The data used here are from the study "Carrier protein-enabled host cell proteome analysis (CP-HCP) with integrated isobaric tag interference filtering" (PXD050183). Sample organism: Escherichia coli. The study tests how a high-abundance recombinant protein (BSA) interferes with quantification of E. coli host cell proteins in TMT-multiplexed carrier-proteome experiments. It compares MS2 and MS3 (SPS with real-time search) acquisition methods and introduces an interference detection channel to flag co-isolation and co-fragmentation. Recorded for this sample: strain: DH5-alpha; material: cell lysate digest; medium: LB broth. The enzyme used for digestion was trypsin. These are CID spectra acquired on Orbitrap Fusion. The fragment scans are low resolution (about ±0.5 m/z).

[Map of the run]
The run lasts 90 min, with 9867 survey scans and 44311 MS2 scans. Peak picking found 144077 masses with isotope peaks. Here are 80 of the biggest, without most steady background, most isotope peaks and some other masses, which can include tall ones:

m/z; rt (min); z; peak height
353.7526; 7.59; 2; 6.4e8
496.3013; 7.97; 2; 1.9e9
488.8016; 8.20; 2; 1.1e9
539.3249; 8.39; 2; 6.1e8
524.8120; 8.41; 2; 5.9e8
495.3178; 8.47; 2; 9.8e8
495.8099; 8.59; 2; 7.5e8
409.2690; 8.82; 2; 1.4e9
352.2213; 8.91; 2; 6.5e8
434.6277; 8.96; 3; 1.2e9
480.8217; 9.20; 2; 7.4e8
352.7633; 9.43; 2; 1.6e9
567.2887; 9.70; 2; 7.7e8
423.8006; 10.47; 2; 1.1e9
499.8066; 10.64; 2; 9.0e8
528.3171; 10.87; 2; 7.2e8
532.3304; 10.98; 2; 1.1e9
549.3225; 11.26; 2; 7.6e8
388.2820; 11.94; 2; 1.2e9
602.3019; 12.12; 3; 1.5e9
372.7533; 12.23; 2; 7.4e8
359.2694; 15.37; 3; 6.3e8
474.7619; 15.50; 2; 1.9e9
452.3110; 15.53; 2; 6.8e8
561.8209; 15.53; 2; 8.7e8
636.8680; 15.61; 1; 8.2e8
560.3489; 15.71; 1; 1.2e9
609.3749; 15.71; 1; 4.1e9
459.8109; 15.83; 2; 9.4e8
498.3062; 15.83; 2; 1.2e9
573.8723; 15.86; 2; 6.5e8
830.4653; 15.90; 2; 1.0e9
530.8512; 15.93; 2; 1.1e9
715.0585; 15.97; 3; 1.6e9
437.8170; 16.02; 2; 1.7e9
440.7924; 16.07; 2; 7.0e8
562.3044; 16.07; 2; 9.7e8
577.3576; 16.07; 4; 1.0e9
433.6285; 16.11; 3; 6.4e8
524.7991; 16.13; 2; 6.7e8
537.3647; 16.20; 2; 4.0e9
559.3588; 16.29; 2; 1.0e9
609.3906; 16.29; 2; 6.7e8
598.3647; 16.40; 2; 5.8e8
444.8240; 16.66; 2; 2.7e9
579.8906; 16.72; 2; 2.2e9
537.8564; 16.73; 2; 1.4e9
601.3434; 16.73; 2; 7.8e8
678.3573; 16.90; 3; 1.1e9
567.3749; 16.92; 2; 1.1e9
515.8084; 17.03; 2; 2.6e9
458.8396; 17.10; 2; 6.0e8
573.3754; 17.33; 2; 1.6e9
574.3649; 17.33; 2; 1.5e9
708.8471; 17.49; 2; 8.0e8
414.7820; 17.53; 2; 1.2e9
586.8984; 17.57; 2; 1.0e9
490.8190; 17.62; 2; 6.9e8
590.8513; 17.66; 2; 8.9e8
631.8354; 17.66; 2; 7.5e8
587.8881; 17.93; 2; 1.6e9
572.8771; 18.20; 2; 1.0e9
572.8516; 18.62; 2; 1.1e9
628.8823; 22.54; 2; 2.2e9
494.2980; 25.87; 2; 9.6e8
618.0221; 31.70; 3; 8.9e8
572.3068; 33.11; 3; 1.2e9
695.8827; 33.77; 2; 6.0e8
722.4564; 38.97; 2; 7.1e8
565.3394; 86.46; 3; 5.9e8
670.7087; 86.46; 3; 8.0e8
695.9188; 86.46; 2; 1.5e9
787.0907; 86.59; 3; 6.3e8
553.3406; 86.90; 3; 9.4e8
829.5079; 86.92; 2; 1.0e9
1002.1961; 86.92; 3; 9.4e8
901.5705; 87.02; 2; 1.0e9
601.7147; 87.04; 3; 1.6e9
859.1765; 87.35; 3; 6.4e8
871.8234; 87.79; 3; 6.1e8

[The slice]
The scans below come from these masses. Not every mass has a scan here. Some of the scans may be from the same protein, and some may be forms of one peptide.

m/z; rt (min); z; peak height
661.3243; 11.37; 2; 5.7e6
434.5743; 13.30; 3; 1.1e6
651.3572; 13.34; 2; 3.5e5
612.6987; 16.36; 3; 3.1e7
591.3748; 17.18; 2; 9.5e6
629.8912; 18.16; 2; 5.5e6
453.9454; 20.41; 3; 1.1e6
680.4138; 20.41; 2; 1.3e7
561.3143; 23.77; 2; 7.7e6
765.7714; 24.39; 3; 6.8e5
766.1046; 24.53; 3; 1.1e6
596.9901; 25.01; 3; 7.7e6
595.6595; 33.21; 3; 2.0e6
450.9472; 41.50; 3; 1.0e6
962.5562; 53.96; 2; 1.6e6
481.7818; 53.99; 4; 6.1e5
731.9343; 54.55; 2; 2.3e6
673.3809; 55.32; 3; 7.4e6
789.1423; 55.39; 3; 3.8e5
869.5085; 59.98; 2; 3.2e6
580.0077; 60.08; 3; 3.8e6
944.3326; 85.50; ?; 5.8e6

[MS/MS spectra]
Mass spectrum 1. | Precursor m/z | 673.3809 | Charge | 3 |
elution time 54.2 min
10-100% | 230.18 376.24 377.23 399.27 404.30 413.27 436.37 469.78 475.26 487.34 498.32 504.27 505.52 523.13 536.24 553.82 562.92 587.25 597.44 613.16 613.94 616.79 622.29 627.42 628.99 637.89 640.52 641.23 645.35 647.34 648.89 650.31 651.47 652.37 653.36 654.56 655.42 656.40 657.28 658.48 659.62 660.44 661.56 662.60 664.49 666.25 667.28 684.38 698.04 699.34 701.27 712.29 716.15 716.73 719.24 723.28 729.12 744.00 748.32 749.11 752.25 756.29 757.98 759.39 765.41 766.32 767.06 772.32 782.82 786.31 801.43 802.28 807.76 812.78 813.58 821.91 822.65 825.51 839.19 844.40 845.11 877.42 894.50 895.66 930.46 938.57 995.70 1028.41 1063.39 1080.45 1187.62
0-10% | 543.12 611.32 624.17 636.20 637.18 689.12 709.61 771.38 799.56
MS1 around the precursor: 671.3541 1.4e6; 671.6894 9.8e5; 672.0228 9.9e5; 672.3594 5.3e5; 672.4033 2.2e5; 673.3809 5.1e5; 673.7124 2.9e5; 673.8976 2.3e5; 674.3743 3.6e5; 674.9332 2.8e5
Hits:
1. (tmt)-MIHTLLGEENFQK(tmt) (0.99)
From: Aminopeptidase N (pepN, P04825)
Annotated peaks: 376.24 -> y1; 377.23 -> y1 iso1; 413.27 -> b5++; 469.78 -> b6++; 498.32 -> b7++; 504.27 -> y2; 562.92 -> b8++; 597.44 -> y8++; 611.32 -> b3; 627.42 -> b9++; 651.47 -> y3; 652.37 -> y3 iso1; 684.38 -> b10++; 712.29 -> b4; 757.98 -> b11++; 765.41 -> y4; 766.32 -> y4 iso1; 821.91 -> b12++; 825.51 -> b5; 877.42 -> y5-NH3; 894.50 -> y5; 895.66 -> y5 iso1; 938.57 -> b6; 1080.45 -> y7

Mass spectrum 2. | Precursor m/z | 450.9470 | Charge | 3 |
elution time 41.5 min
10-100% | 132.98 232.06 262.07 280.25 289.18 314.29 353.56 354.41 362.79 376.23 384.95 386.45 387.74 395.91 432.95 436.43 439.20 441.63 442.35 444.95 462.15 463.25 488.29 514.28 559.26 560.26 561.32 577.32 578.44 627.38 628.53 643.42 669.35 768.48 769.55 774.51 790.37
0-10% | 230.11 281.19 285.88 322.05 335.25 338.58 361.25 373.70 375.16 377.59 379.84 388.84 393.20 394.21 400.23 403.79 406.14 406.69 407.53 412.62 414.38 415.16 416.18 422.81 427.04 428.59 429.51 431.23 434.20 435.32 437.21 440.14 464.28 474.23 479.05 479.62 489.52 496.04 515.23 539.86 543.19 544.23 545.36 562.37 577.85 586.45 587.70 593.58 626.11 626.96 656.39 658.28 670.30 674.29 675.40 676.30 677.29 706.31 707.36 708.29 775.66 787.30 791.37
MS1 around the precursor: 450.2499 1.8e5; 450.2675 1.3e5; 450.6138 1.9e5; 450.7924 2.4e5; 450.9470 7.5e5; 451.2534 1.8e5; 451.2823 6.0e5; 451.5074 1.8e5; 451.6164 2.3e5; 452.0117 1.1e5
Hits:
1. (tmt)-GLNIFNSK(tmt) (0.98)
From: Aminopeptidase N (pepN, P04825)
Annotated peaks: 289.18 -> y3++; 314.29 -> b4++; 362.79 -> y4++; 376.23 -> y1; 387.74 -> b5++; 400.23 -> b2; 463.25 -> y2; 464.28 -> y2 iso1; 488.29 -> b7++; 514.28 -> b3; 515.23 -> b3 iso1; 577.32 -> y3; 627.38 -> b4; 628.53 -> b4 iso1; 774.51 -> b5; 775.66 -> b5 iso1

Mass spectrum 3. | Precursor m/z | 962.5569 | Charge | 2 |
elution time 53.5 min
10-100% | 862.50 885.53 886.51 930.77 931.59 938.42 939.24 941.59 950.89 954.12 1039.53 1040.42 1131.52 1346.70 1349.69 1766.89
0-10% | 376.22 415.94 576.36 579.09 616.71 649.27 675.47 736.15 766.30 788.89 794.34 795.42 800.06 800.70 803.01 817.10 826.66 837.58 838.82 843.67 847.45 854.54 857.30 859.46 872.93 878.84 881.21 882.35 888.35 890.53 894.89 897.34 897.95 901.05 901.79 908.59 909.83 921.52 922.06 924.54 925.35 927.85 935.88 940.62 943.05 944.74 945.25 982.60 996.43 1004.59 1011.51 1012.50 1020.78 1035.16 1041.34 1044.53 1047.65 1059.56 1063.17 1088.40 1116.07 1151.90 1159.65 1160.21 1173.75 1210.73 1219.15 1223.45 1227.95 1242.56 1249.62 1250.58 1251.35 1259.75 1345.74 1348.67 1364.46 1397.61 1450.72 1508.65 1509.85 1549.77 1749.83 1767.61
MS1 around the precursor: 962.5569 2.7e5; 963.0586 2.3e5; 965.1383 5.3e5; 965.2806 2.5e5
Hits:
1. (tmt)-WYSQSGTPIVTVK(tmt) (0.90)
From: Aminopeptidase N (pepN, P04825)
Annotated peaks: 376.22 -> y1; 576.36 -> y3; 675.47 -> y4; 766.30 -> a4; 794.34 -> b4; 885.53 -> y6; 921.52 -> b6-NH3; 938.42 -> b6; 1011.51 -> a7; 1039.53 -> b7; 1040.42 -> b7 iso1; 1249.62 -> b9; 1250.58 -> b9 iso1; 1345.74 -> y11; 1348.67 -> b10

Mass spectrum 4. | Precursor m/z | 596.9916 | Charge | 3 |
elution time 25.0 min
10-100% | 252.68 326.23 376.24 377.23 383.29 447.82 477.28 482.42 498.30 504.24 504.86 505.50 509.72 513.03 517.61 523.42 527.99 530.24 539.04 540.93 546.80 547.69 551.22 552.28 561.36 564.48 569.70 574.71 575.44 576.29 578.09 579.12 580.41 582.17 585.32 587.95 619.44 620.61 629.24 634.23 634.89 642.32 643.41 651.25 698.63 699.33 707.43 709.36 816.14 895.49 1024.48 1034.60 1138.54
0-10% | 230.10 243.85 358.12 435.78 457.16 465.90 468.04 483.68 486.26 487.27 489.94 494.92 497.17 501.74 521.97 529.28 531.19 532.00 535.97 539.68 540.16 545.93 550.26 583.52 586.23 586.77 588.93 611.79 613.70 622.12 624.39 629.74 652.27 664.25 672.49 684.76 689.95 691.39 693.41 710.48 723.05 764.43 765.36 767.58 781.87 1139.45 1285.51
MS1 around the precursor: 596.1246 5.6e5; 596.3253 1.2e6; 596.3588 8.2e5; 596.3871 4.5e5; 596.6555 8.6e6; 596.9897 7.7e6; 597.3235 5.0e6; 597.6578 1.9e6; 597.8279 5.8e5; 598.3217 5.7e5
Relative to scan 1, this peptide measures about 229.17 Da lighter. Recurring here: scan 1's y1, y2 and y3. Shifted by that mass, divided by the ion's charge: scan 1's b6 to 709.36, b9++ to 513.03, b10++ to 569.70, b11++ to 643.41, b12++ to 707.43.
Hits:
1. MIHTLLGEENFQK(tmt) (0.99)
From: Aminopeptidase N (pepN, P04825)
Annotated peaks: 252.68 -> y2++; 326.23 -> y3++; 358.12 -> y1-H2O; 376.24 -> y1; 377.23 -> y1 iso1; 486.26 -> y2-H2O; 487.27 -> y2-NH3; 504.24 -> y2; 513.03 -> b9++; 540.93 -> y7++; 569.70 -> b10++; 634.23 -> y3-NH3 or b11-H2O++; 643.41 -> b11++; 651.25 -> y3; 652.27 -> y3 iso1; 707.43 -> b12++; 709.36 -> b6; 710.48 -> b6 iso1; 895.49 -> b8; 1024.48 -> b9; 1138.54 -> b10; 1139.45 -> b10 iso1; 1285.51 -> b11

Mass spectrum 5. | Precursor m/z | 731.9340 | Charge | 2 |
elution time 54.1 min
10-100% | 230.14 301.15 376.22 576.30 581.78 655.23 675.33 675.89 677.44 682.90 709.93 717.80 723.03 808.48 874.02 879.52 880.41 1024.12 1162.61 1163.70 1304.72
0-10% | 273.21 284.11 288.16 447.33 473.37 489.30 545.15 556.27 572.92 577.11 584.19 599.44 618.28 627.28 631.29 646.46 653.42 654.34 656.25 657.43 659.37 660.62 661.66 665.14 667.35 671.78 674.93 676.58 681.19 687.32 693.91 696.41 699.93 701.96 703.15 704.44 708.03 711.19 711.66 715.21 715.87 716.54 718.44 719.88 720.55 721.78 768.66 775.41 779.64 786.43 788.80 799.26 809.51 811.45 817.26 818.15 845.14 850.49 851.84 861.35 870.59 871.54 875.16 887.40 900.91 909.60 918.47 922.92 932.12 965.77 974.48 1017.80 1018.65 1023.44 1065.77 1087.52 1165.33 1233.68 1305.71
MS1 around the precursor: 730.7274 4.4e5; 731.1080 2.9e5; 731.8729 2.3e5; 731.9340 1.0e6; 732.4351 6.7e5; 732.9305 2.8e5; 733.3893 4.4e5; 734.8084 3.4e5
Hits:
1. (tmt)-APWAMTSLK(tmt) (0.99)
From: Aminopeptidase N (pepN, P04825)
Annotated peaks: 273.21 -> a1; 301.15 -> b1; 376.22 -> y1; 489.30 -> y2; 556.27 -> a3; 576.30 -> y3; 577.11 -> y3 iso1; 581.78 -> y8++; 655.23 -> b4; 656.25 -> b4 iso1; 659.37 -> y4-H2O; 677.44 -> y4; 723.03 -> precursor-H2O++; 786.43 -> b5; 808.48 -> y5; 809.51 -> y5 iso1; 879.52 -> y6; 880.41 -> y6 iso1; 887.40 -> b6; 974.48 -> b7; 1087.52 -> b8; 1162.61 -> y8; 1163.70 -> y8 iso1

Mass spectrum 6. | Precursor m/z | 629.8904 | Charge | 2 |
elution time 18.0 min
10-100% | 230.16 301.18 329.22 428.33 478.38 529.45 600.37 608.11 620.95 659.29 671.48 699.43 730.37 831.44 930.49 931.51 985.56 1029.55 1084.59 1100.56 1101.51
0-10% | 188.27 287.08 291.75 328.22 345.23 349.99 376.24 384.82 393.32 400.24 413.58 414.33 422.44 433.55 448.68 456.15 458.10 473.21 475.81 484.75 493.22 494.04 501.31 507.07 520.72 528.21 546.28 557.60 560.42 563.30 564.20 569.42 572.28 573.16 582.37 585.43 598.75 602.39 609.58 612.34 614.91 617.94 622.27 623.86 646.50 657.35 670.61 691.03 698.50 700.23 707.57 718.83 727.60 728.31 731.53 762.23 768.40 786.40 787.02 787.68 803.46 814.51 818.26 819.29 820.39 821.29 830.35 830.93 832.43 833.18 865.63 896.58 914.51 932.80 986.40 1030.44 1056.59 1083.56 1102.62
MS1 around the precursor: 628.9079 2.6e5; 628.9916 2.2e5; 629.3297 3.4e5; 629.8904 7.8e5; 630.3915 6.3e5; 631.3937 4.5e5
Hits:
1. (tmt)-VVTAVSQAVR (0.99)
From: Aminopeptidase N (pepN, P04825)
Annotated peaks: 301.18 -> a1; 328.22 -> y3-NH3; 329.22 -> b1; 345.23 -> y3; 400.24 -> a2; 428.33 -> b2; 473.21 -> y4; 501.31 -> a3; 529.45 -> b3; 560.42 -> y5; 572.28 -> a4; 582.37 -> b4-H2O; 600.37 -> b4; 620.95 -> precursor-H2O++; 659.29 -> y6; 671.48 -> a5; 699.43 -> b5; 730.37 -> y7; 731.53 -> y7 iso1; 768.40 -> b6-H2O; 786.40 -> b6; 831.44 -> y8; 832.43 -> y8 iso1; 896.58 -> b7-H2O; 914.51 -> b7; 930.49 -> y9; 931.51 -> y9 iso1; 985.56 -> b8; 986.40 -> b8 iso1; 1084.59 -> b9

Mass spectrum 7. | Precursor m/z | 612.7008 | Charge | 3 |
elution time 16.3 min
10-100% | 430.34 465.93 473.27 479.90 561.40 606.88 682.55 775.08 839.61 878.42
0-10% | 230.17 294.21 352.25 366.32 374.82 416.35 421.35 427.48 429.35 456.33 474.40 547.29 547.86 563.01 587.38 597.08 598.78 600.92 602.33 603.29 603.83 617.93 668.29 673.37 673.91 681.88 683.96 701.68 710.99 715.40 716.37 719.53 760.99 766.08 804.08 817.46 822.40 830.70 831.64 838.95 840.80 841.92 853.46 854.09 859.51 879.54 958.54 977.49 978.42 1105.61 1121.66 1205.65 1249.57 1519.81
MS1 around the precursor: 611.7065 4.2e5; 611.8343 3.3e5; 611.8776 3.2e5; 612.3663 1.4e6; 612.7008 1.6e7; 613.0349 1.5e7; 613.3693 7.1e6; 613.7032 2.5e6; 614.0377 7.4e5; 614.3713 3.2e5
Hits:
1. (tmt)-K(tmt)GSQVYIEGQLR (0.99)
From: Single-stranded DNA-binding protein (ssb, P0AGE2)
Annotated peaks: 366.32 -> b3++; 416.35 -> y3; 430.34 -> b4++; 473.27 -> y4; 474.40 -> y4 iso1; 479.90 -> b5++; 561.40 -> b6++; 602.33 -> y5; 603.29 -> y5 iso1; 606.88 -> precursor-H2O+++; 617.93 -> b7++; 682.55 -> b8++; 710.99 -> b9++; 715.40 -> y6; 716.37 -> y6 iso1; 766.08 -> b10-H2O++; 775.08 -> b10++; 822.40 -> b11-H2O++; 831.64 -> b11++; 878.42 -> y7; 879.54 -> y7 iso1; 977.49 -> y8; 978.42 -> y8 iso1; 1105.61 -> y9; 1121.66 -> b6

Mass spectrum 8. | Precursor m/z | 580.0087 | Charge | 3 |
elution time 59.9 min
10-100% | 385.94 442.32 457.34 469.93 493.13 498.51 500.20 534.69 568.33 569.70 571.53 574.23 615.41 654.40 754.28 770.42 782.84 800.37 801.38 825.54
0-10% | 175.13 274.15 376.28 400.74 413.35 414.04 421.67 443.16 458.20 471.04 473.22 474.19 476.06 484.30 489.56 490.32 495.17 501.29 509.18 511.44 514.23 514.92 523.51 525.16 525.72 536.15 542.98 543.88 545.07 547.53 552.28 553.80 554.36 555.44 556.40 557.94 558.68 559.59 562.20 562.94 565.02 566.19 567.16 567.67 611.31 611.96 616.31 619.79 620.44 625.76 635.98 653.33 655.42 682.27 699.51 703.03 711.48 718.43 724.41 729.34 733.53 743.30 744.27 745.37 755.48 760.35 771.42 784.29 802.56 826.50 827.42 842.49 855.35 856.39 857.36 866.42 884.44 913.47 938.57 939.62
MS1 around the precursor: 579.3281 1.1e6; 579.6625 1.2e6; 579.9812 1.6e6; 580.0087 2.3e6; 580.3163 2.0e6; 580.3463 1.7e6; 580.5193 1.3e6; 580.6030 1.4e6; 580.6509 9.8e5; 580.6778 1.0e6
Hits:
1. (tmt)-VILVGNLGQDPEVR (0.99)
From: Single-stranded DNA-binding protein (ssb, P0AGE2)
Annotated peaks: 175.13 -> y1; 274.15 -> y2; 442.32 -> b2; 443.16 -> b2 iso1; 457.34 -> y8++; 469.93 -> b7++; 498.51 -> b8++; 500.20 -> y4; 501.29 -> y4 iso1; 555.44 -> b3; 556.40 -> b3 iso1; 562.20 -> b9++; 574.23 -> precursor-H2O+++; 615.41 -> y5; 616.31 -> y5 iso1; 654.40 -> b4; 655.42 -> b4 iso1; 711.48 -> b5; 743.30 -> y6; 782.84 -> b13++; 800.37 -> y7; 801.38 -> y7 iso1; 825.54 -> b6; 826.50 -> b6 iso1; 913.47 -> y8; 938.57 -> b7; 939.62 -> b7 iso1

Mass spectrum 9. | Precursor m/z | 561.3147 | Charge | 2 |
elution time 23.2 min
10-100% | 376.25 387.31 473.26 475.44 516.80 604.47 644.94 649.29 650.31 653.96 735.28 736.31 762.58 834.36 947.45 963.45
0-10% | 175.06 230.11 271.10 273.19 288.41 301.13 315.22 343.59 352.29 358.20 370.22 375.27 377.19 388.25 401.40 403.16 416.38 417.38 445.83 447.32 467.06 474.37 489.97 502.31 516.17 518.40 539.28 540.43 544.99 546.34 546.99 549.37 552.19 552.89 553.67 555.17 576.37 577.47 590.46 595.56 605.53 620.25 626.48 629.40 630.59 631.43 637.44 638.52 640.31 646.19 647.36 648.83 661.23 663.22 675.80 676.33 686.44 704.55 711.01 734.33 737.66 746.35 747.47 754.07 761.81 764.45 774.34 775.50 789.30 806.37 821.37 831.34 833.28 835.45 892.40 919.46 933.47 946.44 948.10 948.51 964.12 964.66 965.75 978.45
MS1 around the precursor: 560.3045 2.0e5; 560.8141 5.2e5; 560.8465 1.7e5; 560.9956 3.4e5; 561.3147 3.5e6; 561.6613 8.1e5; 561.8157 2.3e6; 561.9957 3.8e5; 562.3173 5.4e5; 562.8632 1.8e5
Hits:
1. (tmt)-AGDFDVLR (0.99)
From: Aminopeptidase N (pepN, P04825)
Annotated peaks: 175.06 -> y1; 271.10 -> y2-NH3; 301.13 -> b1; 387.31 -> y3; 388.25 -> y3 iso1; 473.26 -> b3; 474.37 -> b3 iso1; 620.25 -> b4; 649.29 -> y5; 650.31 -> y5 iso1; 735.28 -> b5; 736.31 -> b5 iso1; 746.35 -> y6-H2O; 821.37 -> y7; 834.36 -> b6; 835.45 -> b6 iso1; 919.46 -> a7; 947.45 -> b7

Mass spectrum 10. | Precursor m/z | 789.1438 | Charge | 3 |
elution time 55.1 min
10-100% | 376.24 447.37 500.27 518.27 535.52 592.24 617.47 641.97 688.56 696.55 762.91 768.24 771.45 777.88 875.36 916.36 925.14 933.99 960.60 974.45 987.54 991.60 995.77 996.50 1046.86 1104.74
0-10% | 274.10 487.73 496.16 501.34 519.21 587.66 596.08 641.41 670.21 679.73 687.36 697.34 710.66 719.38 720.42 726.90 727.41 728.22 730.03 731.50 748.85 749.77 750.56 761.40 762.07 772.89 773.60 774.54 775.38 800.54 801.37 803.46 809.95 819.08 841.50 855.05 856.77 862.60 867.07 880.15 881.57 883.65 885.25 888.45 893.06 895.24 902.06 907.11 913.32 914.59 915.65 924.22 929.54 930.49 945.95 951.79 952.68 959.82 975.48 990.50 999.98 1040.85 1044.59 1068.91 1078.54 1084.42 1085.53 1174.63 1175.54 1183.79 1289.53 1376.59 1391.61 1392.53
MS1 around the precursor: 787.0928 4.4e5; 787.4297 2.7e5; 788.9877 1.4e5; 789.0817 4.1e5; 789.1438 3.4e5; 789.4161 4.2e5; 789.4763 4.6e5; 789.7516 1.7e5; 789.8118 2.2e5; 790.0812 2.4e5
Hits:
1. (tmt)-GVNK(tmt)VILVGNLGQDPEVR (0.90)
From: Single-stranded DNA-binding protein (ssb, P0AGE2)
Annotated peaks: 274.10 -> y2; 500.27 -> y4 or b3; 535.52 -> b6++; 592.24 -> y11++ or b7++; 696.55 -> y13-H2O++; 800.54 -> y7; 801.37 -> y7 iso1; 867.07 -> b13-H2O++; 933.99 -> y15++ or b14++; 990.50 -> y16++; 1046.86 -> b16++; 1084.42 -> y10

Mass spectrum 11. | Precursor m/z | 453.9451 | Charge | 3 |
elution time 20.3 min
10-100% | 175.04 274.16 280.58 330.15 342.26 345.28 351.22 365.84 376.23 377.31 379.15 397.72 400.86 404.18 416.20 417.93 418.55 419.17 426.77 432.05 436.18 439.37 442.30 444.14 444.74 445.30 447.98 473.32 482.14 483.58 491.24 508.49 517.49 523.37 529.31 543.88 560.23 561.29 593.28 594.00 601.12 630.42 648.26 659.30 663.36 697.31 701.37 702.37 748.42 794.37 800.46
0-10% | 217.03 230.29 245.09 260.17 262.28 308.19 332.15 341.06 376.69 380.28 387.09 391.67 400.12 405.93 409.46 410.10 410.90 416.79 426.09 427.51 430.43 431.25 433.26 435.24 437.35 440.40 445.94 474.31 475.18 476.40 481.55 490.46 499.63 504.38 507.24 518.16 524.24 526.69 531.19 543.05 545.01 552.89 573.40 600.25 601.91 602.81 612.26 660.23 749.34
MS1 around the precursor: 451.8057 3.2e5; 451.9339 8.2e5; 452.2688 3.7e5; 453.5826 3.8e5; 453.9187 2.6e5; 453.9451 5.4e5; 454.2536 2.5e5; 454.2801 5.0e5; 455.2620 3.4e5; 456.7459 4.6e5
Compared with scan 6, the neutral mass is about 101.05 Da heavier. The peaks in common include scan 6's y3, y4, y5 and y6. Shifted by that mass: scan 6's b2 to 529.31 (b3 here), b3 to 630.42 (b4 here), b4 to 701.37 (b5 here), b5 to 800.46 (b6 here).
Hits:
1. (tmt)-TVVTAVSQAVR (0.99)
From: Aminopeptidase N (pepN, P04825)
Annotated peaks: 175.04 -> y1; 274.16 -> y2; 280.58 -> y5++; 330.15 -> y6++; 342.26 -> b5-H2O++; 345.28 -> y3; 351.22 -> b5++; 365.84 -> y7++; 400.86 -> b6++; 416.20 -> y8++; 444.14 -> b7++; 473.32 -> y4; 474.31 -> y4 iso1; 508.49 -> b8++; 529.31 -> b3; 543.88 -> b9++; 560.23 -> y5; 561.29 -> y5 iso1; 593.28 -> b10++; 630.42 -> b4; 659.30 -> y6; 660.23 -> y6 iso1; 701.37 -> b5; 702.37 -> b5 iso1; 800.46 -> b6

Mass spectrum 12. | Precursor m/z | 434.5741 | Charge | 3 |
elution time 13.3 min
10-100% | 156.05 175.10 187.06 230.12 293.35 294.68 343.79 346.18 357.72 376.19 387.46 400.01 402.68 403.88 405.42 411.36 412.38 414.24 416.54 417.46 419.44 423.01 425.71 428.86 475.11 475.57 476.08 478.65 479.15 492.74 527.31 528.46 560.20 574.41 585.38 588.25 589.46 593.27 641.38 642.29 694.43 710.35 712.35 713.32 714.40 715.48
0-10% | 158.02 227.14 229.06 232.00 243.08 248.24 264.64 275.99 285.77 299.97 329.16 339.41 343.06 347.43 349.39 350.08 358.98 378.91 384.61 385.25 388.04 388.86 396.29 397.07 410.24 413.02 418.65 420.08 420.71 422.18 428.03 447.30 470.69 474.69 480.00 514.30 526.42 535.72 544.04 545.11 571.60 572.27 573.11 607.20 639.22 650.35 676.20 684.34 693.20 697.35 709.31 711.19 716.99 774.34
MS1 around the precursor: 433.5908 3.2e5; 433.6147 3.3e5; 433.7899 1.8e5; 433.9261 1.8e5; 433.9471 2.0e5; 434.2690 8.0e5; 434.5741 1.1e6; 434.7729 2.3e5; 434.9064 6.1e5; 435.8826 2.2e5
Hits:
1. (tmt)-VAQGELENGR (0.99)
From: Aminopeptidase N (pepN, P04825)
Annotated peaks: 175.10 -> y1; 232.00 -> y2; 294.68 -> y5++; 346.18 -> y3; 357.72 -> b5++; 414.24 -> b6++; 428.86 -> precursor-H2O+++; 475.11 -> y4; 528.46 -> b3; 585.38 -> b4; 588.25 -> y5; 714.40 -> b5; 715.48 -> b5 iso1; 774.34 -> y7

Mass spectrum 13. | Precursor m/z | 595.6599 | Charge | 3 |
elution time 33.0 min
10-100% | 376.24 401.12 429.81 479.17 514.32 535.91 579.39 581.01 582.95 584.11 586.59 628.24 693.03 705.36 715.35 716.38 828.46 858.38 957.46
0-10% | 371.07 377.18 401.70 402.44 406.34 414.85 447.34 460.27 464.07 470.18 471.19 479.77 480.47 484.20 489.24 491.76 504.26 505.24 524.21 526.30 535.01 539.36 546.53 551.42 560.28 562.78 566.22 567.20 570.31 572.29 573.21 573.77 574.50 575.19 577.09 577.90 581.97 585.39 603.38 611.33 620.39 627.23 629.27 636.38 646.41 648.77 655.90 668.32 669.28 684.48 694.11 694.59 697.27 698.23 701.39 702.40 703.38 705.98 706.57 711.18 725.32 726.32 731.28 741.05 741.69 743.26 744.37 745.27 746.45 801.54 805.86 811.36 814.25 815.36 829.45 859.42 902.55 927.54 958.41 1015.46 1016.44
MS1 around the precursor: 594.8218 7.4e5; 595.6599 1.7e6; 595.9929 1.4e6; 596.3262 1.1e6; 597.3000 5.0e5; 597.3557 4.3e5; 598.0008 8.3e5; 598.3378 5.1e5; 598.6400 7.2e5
Hits:
1. (tmt)-EEEGALVISNLPER (0.99)
From: Aminopeptidase N (pepN, P04825)
Annotated peaks: 401.12 -> y3; 429.81 -> b6++; 479.17 -> b7++; 514.32 -> y4; 535.91 -> b8++; 579.39 -> b9++; 628.24 -> y5; 629.27 -> y5 iso1; 693.03 -> b11++; 705.36 -> y13-NH3++ or y13-H2O++; 715.35 -> y6; 716.38 -> y6 iso1; 745.27 -> b5; 746.45 -> b5 iso1; 828.46 -> y7; 829.45 -> y7 iso1; 858.38 -> b6; 859.42 -> b6 iso1; 927.54 -> y8; 957.46 -> b7; 958.41 -> b7 iso1

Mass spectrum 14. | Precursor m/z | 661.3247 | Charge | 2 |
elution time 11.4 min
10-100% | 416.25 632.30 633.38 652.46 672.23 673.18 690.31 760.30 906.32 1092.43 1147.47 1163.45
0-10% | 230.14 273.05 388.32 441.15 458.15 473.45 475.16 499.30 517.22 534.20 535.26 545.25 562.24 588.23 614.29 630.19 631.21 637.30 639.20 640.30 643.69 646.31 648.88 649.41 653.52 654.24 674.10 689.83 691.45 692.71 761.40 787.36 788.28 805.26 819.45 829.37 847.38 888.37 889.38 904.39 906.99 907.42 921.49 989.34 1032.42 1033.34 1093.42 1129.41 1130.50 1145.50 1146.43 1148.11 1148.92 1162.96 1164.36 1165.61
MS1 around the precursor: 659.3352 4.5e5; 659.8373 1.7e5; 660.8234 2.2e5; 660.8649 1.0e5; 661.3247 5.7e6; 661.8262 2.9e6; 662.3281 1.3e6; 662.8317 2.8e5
Hits:
1. (tmt)-WTDQSGQDR (0.99)
From: Single-stranded DNA-binding protein (ssb, P0AGE2)
Annotated peaks: 388.32 -> a1; 416.25 -> b1; 517.22 -> b2; 562.24 -> y5; 632.30 -> b3; 633.38 -> b3 iso1; 652.46 -> precursor-H2O++; 672.23 -> y6-H2O; 673.18 -> y6-NH3; 674.10 -> y6-NH3 iso1; 690.31 -> y6; 691.45 -> y6 iso1; 760.30 -> b4; 761.40 -> b4 iso1; 805.26 -> y7; 847.38 -> b5; 904.39 -> b6; 906.32 -> y8; 1032.42 -> b7; 1033.34 -> b7 iso1; 1147.47 -> b8

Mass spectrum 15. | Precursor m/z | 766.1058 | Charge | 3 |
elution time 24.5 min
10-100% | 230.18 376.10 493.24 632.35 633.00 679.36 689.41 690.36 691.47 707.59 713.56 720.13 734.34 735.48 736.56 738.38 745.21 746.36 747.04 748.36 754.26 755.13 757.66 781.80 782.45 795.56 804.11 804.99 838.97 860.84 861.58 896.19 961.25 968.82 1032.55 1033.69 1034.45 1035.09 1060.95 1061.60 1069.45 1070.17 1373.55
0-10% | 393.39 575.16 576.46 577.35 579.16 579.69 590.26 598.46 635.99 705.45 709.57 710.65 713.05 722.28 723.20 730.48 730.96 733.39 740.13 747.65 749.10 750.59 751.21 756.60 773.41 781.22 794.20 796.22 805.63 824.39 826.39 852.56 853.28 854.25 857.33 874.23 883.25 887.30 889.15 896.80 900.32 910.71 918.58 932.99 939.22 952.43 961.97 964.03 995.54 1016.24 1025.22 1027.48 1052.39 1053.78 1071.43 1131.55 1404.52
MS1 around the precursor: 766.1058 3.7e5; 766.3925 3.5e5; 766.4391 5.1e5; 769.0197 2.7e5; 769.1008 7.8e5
Hits:
1. (tmt)-YILDGK(tmt)DNNDIAEK(tmt) picked at isotope +1 (0.50)
2. (tmt)-YILDGK(tmt)DN(deam)NDIAEK(tmt) (0.10)
Either deamidation, or the instrument picked a heavier isotope.
From: DNA-binding transcriptional activator EvgA (evgA, P0ACZ6), if the peptide is right
Annotated peaks, assuming the first: 376.10 -> y1; 576.46 -> y3; 632.35 -> b7++; 689.41 -> y4; 734.34 -> b4; 773.41 -> b5-H2O; 781.80 -> y10++; 804.11 -> b10++; 838.97 -> y11++; 860.84 -> b11++; 896.19 -> b12++; 918.58 -> y6; 1032.55 -> y7; 1131.55 -> b6-NH3

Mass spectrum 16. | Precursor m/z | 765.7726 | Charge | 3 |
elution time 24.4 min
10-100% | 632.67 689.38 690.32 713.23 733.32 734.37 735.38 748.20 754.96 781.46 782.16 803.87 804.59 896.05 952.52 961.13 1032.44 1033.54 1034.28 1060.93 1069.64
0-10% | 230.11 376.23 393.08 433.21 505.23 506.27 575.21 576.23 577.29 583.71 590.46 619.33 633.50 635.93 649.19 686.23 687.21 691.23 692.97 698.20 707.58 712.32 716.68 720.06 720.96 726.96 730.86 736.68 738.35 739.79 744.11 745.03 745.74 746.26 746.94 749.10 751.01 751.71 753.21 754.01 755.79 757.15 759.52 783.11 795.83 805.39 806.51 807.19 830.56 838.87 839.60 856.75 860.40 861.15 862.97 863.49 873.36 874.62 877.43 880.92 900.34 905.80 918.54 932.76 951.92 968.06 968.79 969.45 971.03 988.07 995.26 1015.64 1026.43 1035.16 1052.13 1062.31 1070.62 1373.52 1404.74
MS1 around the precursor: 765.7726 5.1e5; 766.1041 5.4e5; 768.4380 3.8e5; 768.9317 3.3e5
Hits:
1. (tmt)-YILDGK(tmt)DNNDIAEK(tmt) (0.99)
From: DNA-binding transcriptional activator EvgA (evgA, P0ACZ6)
Annotated peaks: 376.23 -> y1; 505.23 -> y2; 506.27 -> b2; 576.23 -> y3; 619.33 -> b3; 632.67 -> b7++; 689.38 -> y4; 734.37 -> b4; 781.46 -> y10++; 803.87 -> b10++; 838.87 -> y11++; 860.40 -> b11++; 896.05 -> b12++; 918.54 -> y6; 952.52 -> y13++; 1032.44 -> y7

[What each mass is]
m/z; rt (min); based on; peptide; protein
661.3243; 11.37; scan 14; (tmt)-WTDQSGQDR; ssb
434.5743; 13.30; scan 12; (tmt)-VAQGELENGR; pepN
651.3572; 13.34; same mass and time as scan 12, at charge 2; (tmt)-VAQGELENGR; pepN
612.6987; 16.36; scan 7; (tmt)-K(tmt)GSQVYIEGQLR; ssb
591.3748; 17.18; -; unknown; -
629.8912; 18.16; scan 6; (tmt)-VVTAVSQAVR; pepN
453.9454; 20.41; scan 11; (tmt)-TVVTAVSQAVR; pepN
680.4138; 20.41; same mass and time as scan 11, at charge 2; (tmt)-TVVTAVSQAVR; pepN
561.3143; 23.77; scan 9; (tmt)-AGDFDVLR; pepN
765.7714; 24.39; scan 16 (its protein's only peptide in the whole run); (tmt)-YILDGK(tmt)DNNDIAEK(tmt); evgA (rests on one peptide)
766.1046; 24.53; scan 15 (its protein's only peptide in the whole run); (tmt)-YILDGK(tmt)DNNDIAEK(tmt) picked at isotope +1 (uncertain); evgA, if the peptide is right (rests on one peptide)
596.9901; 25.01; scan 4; MIHTLLGEENFQK(tmt); pepN
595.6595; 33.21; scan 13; (tmt)-EEEGALVISNLPER; pepN
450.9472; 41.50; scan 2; (tmt)-GLNIFNSK(tmt); pepN
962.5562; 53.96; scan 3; (tmt)-WYSQSGTPIVTVK(tmt); pepN
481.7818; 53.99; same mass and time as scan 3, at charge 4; (tmt)-WYSQSGTPIVTVK(tmt); pepN
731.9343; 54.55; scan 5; (tmt)-APWAMTSLK(tmt); pepN
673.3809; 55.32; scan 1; (tmt)-MIHTLLGEENFQK(tmt); pepN
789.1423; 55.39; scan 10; (tmt)-GVNK(tmt)VILVGNLGQDPEVR; ssb
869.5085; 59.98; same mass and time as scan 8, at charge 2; (tmt)-VILVGNLGQDPEVR; ssb
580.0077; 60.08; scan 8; (tmt)-VILVGNLGQDPEVR; ssb
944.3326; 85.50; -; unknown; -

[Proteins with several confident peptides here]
- Scans 1, 2, 3, 4, 5, 6, 9, 11, 12 and 13: 9 peptides of Aminopeptidase N (pepN, P04825). These scans cover residues 34-44, 76-89, 162-171, 191-198, 223-231, 267-274, 390-402 and 439-451 of its 870 residues.
- Scans 7, 8, 10 and 14: 4 peptides of Single-stranded DNA-binding protein (ssb, P0AGE2). These scans cover residues 5-22, 74-85 and 89-97 of its 178 residues.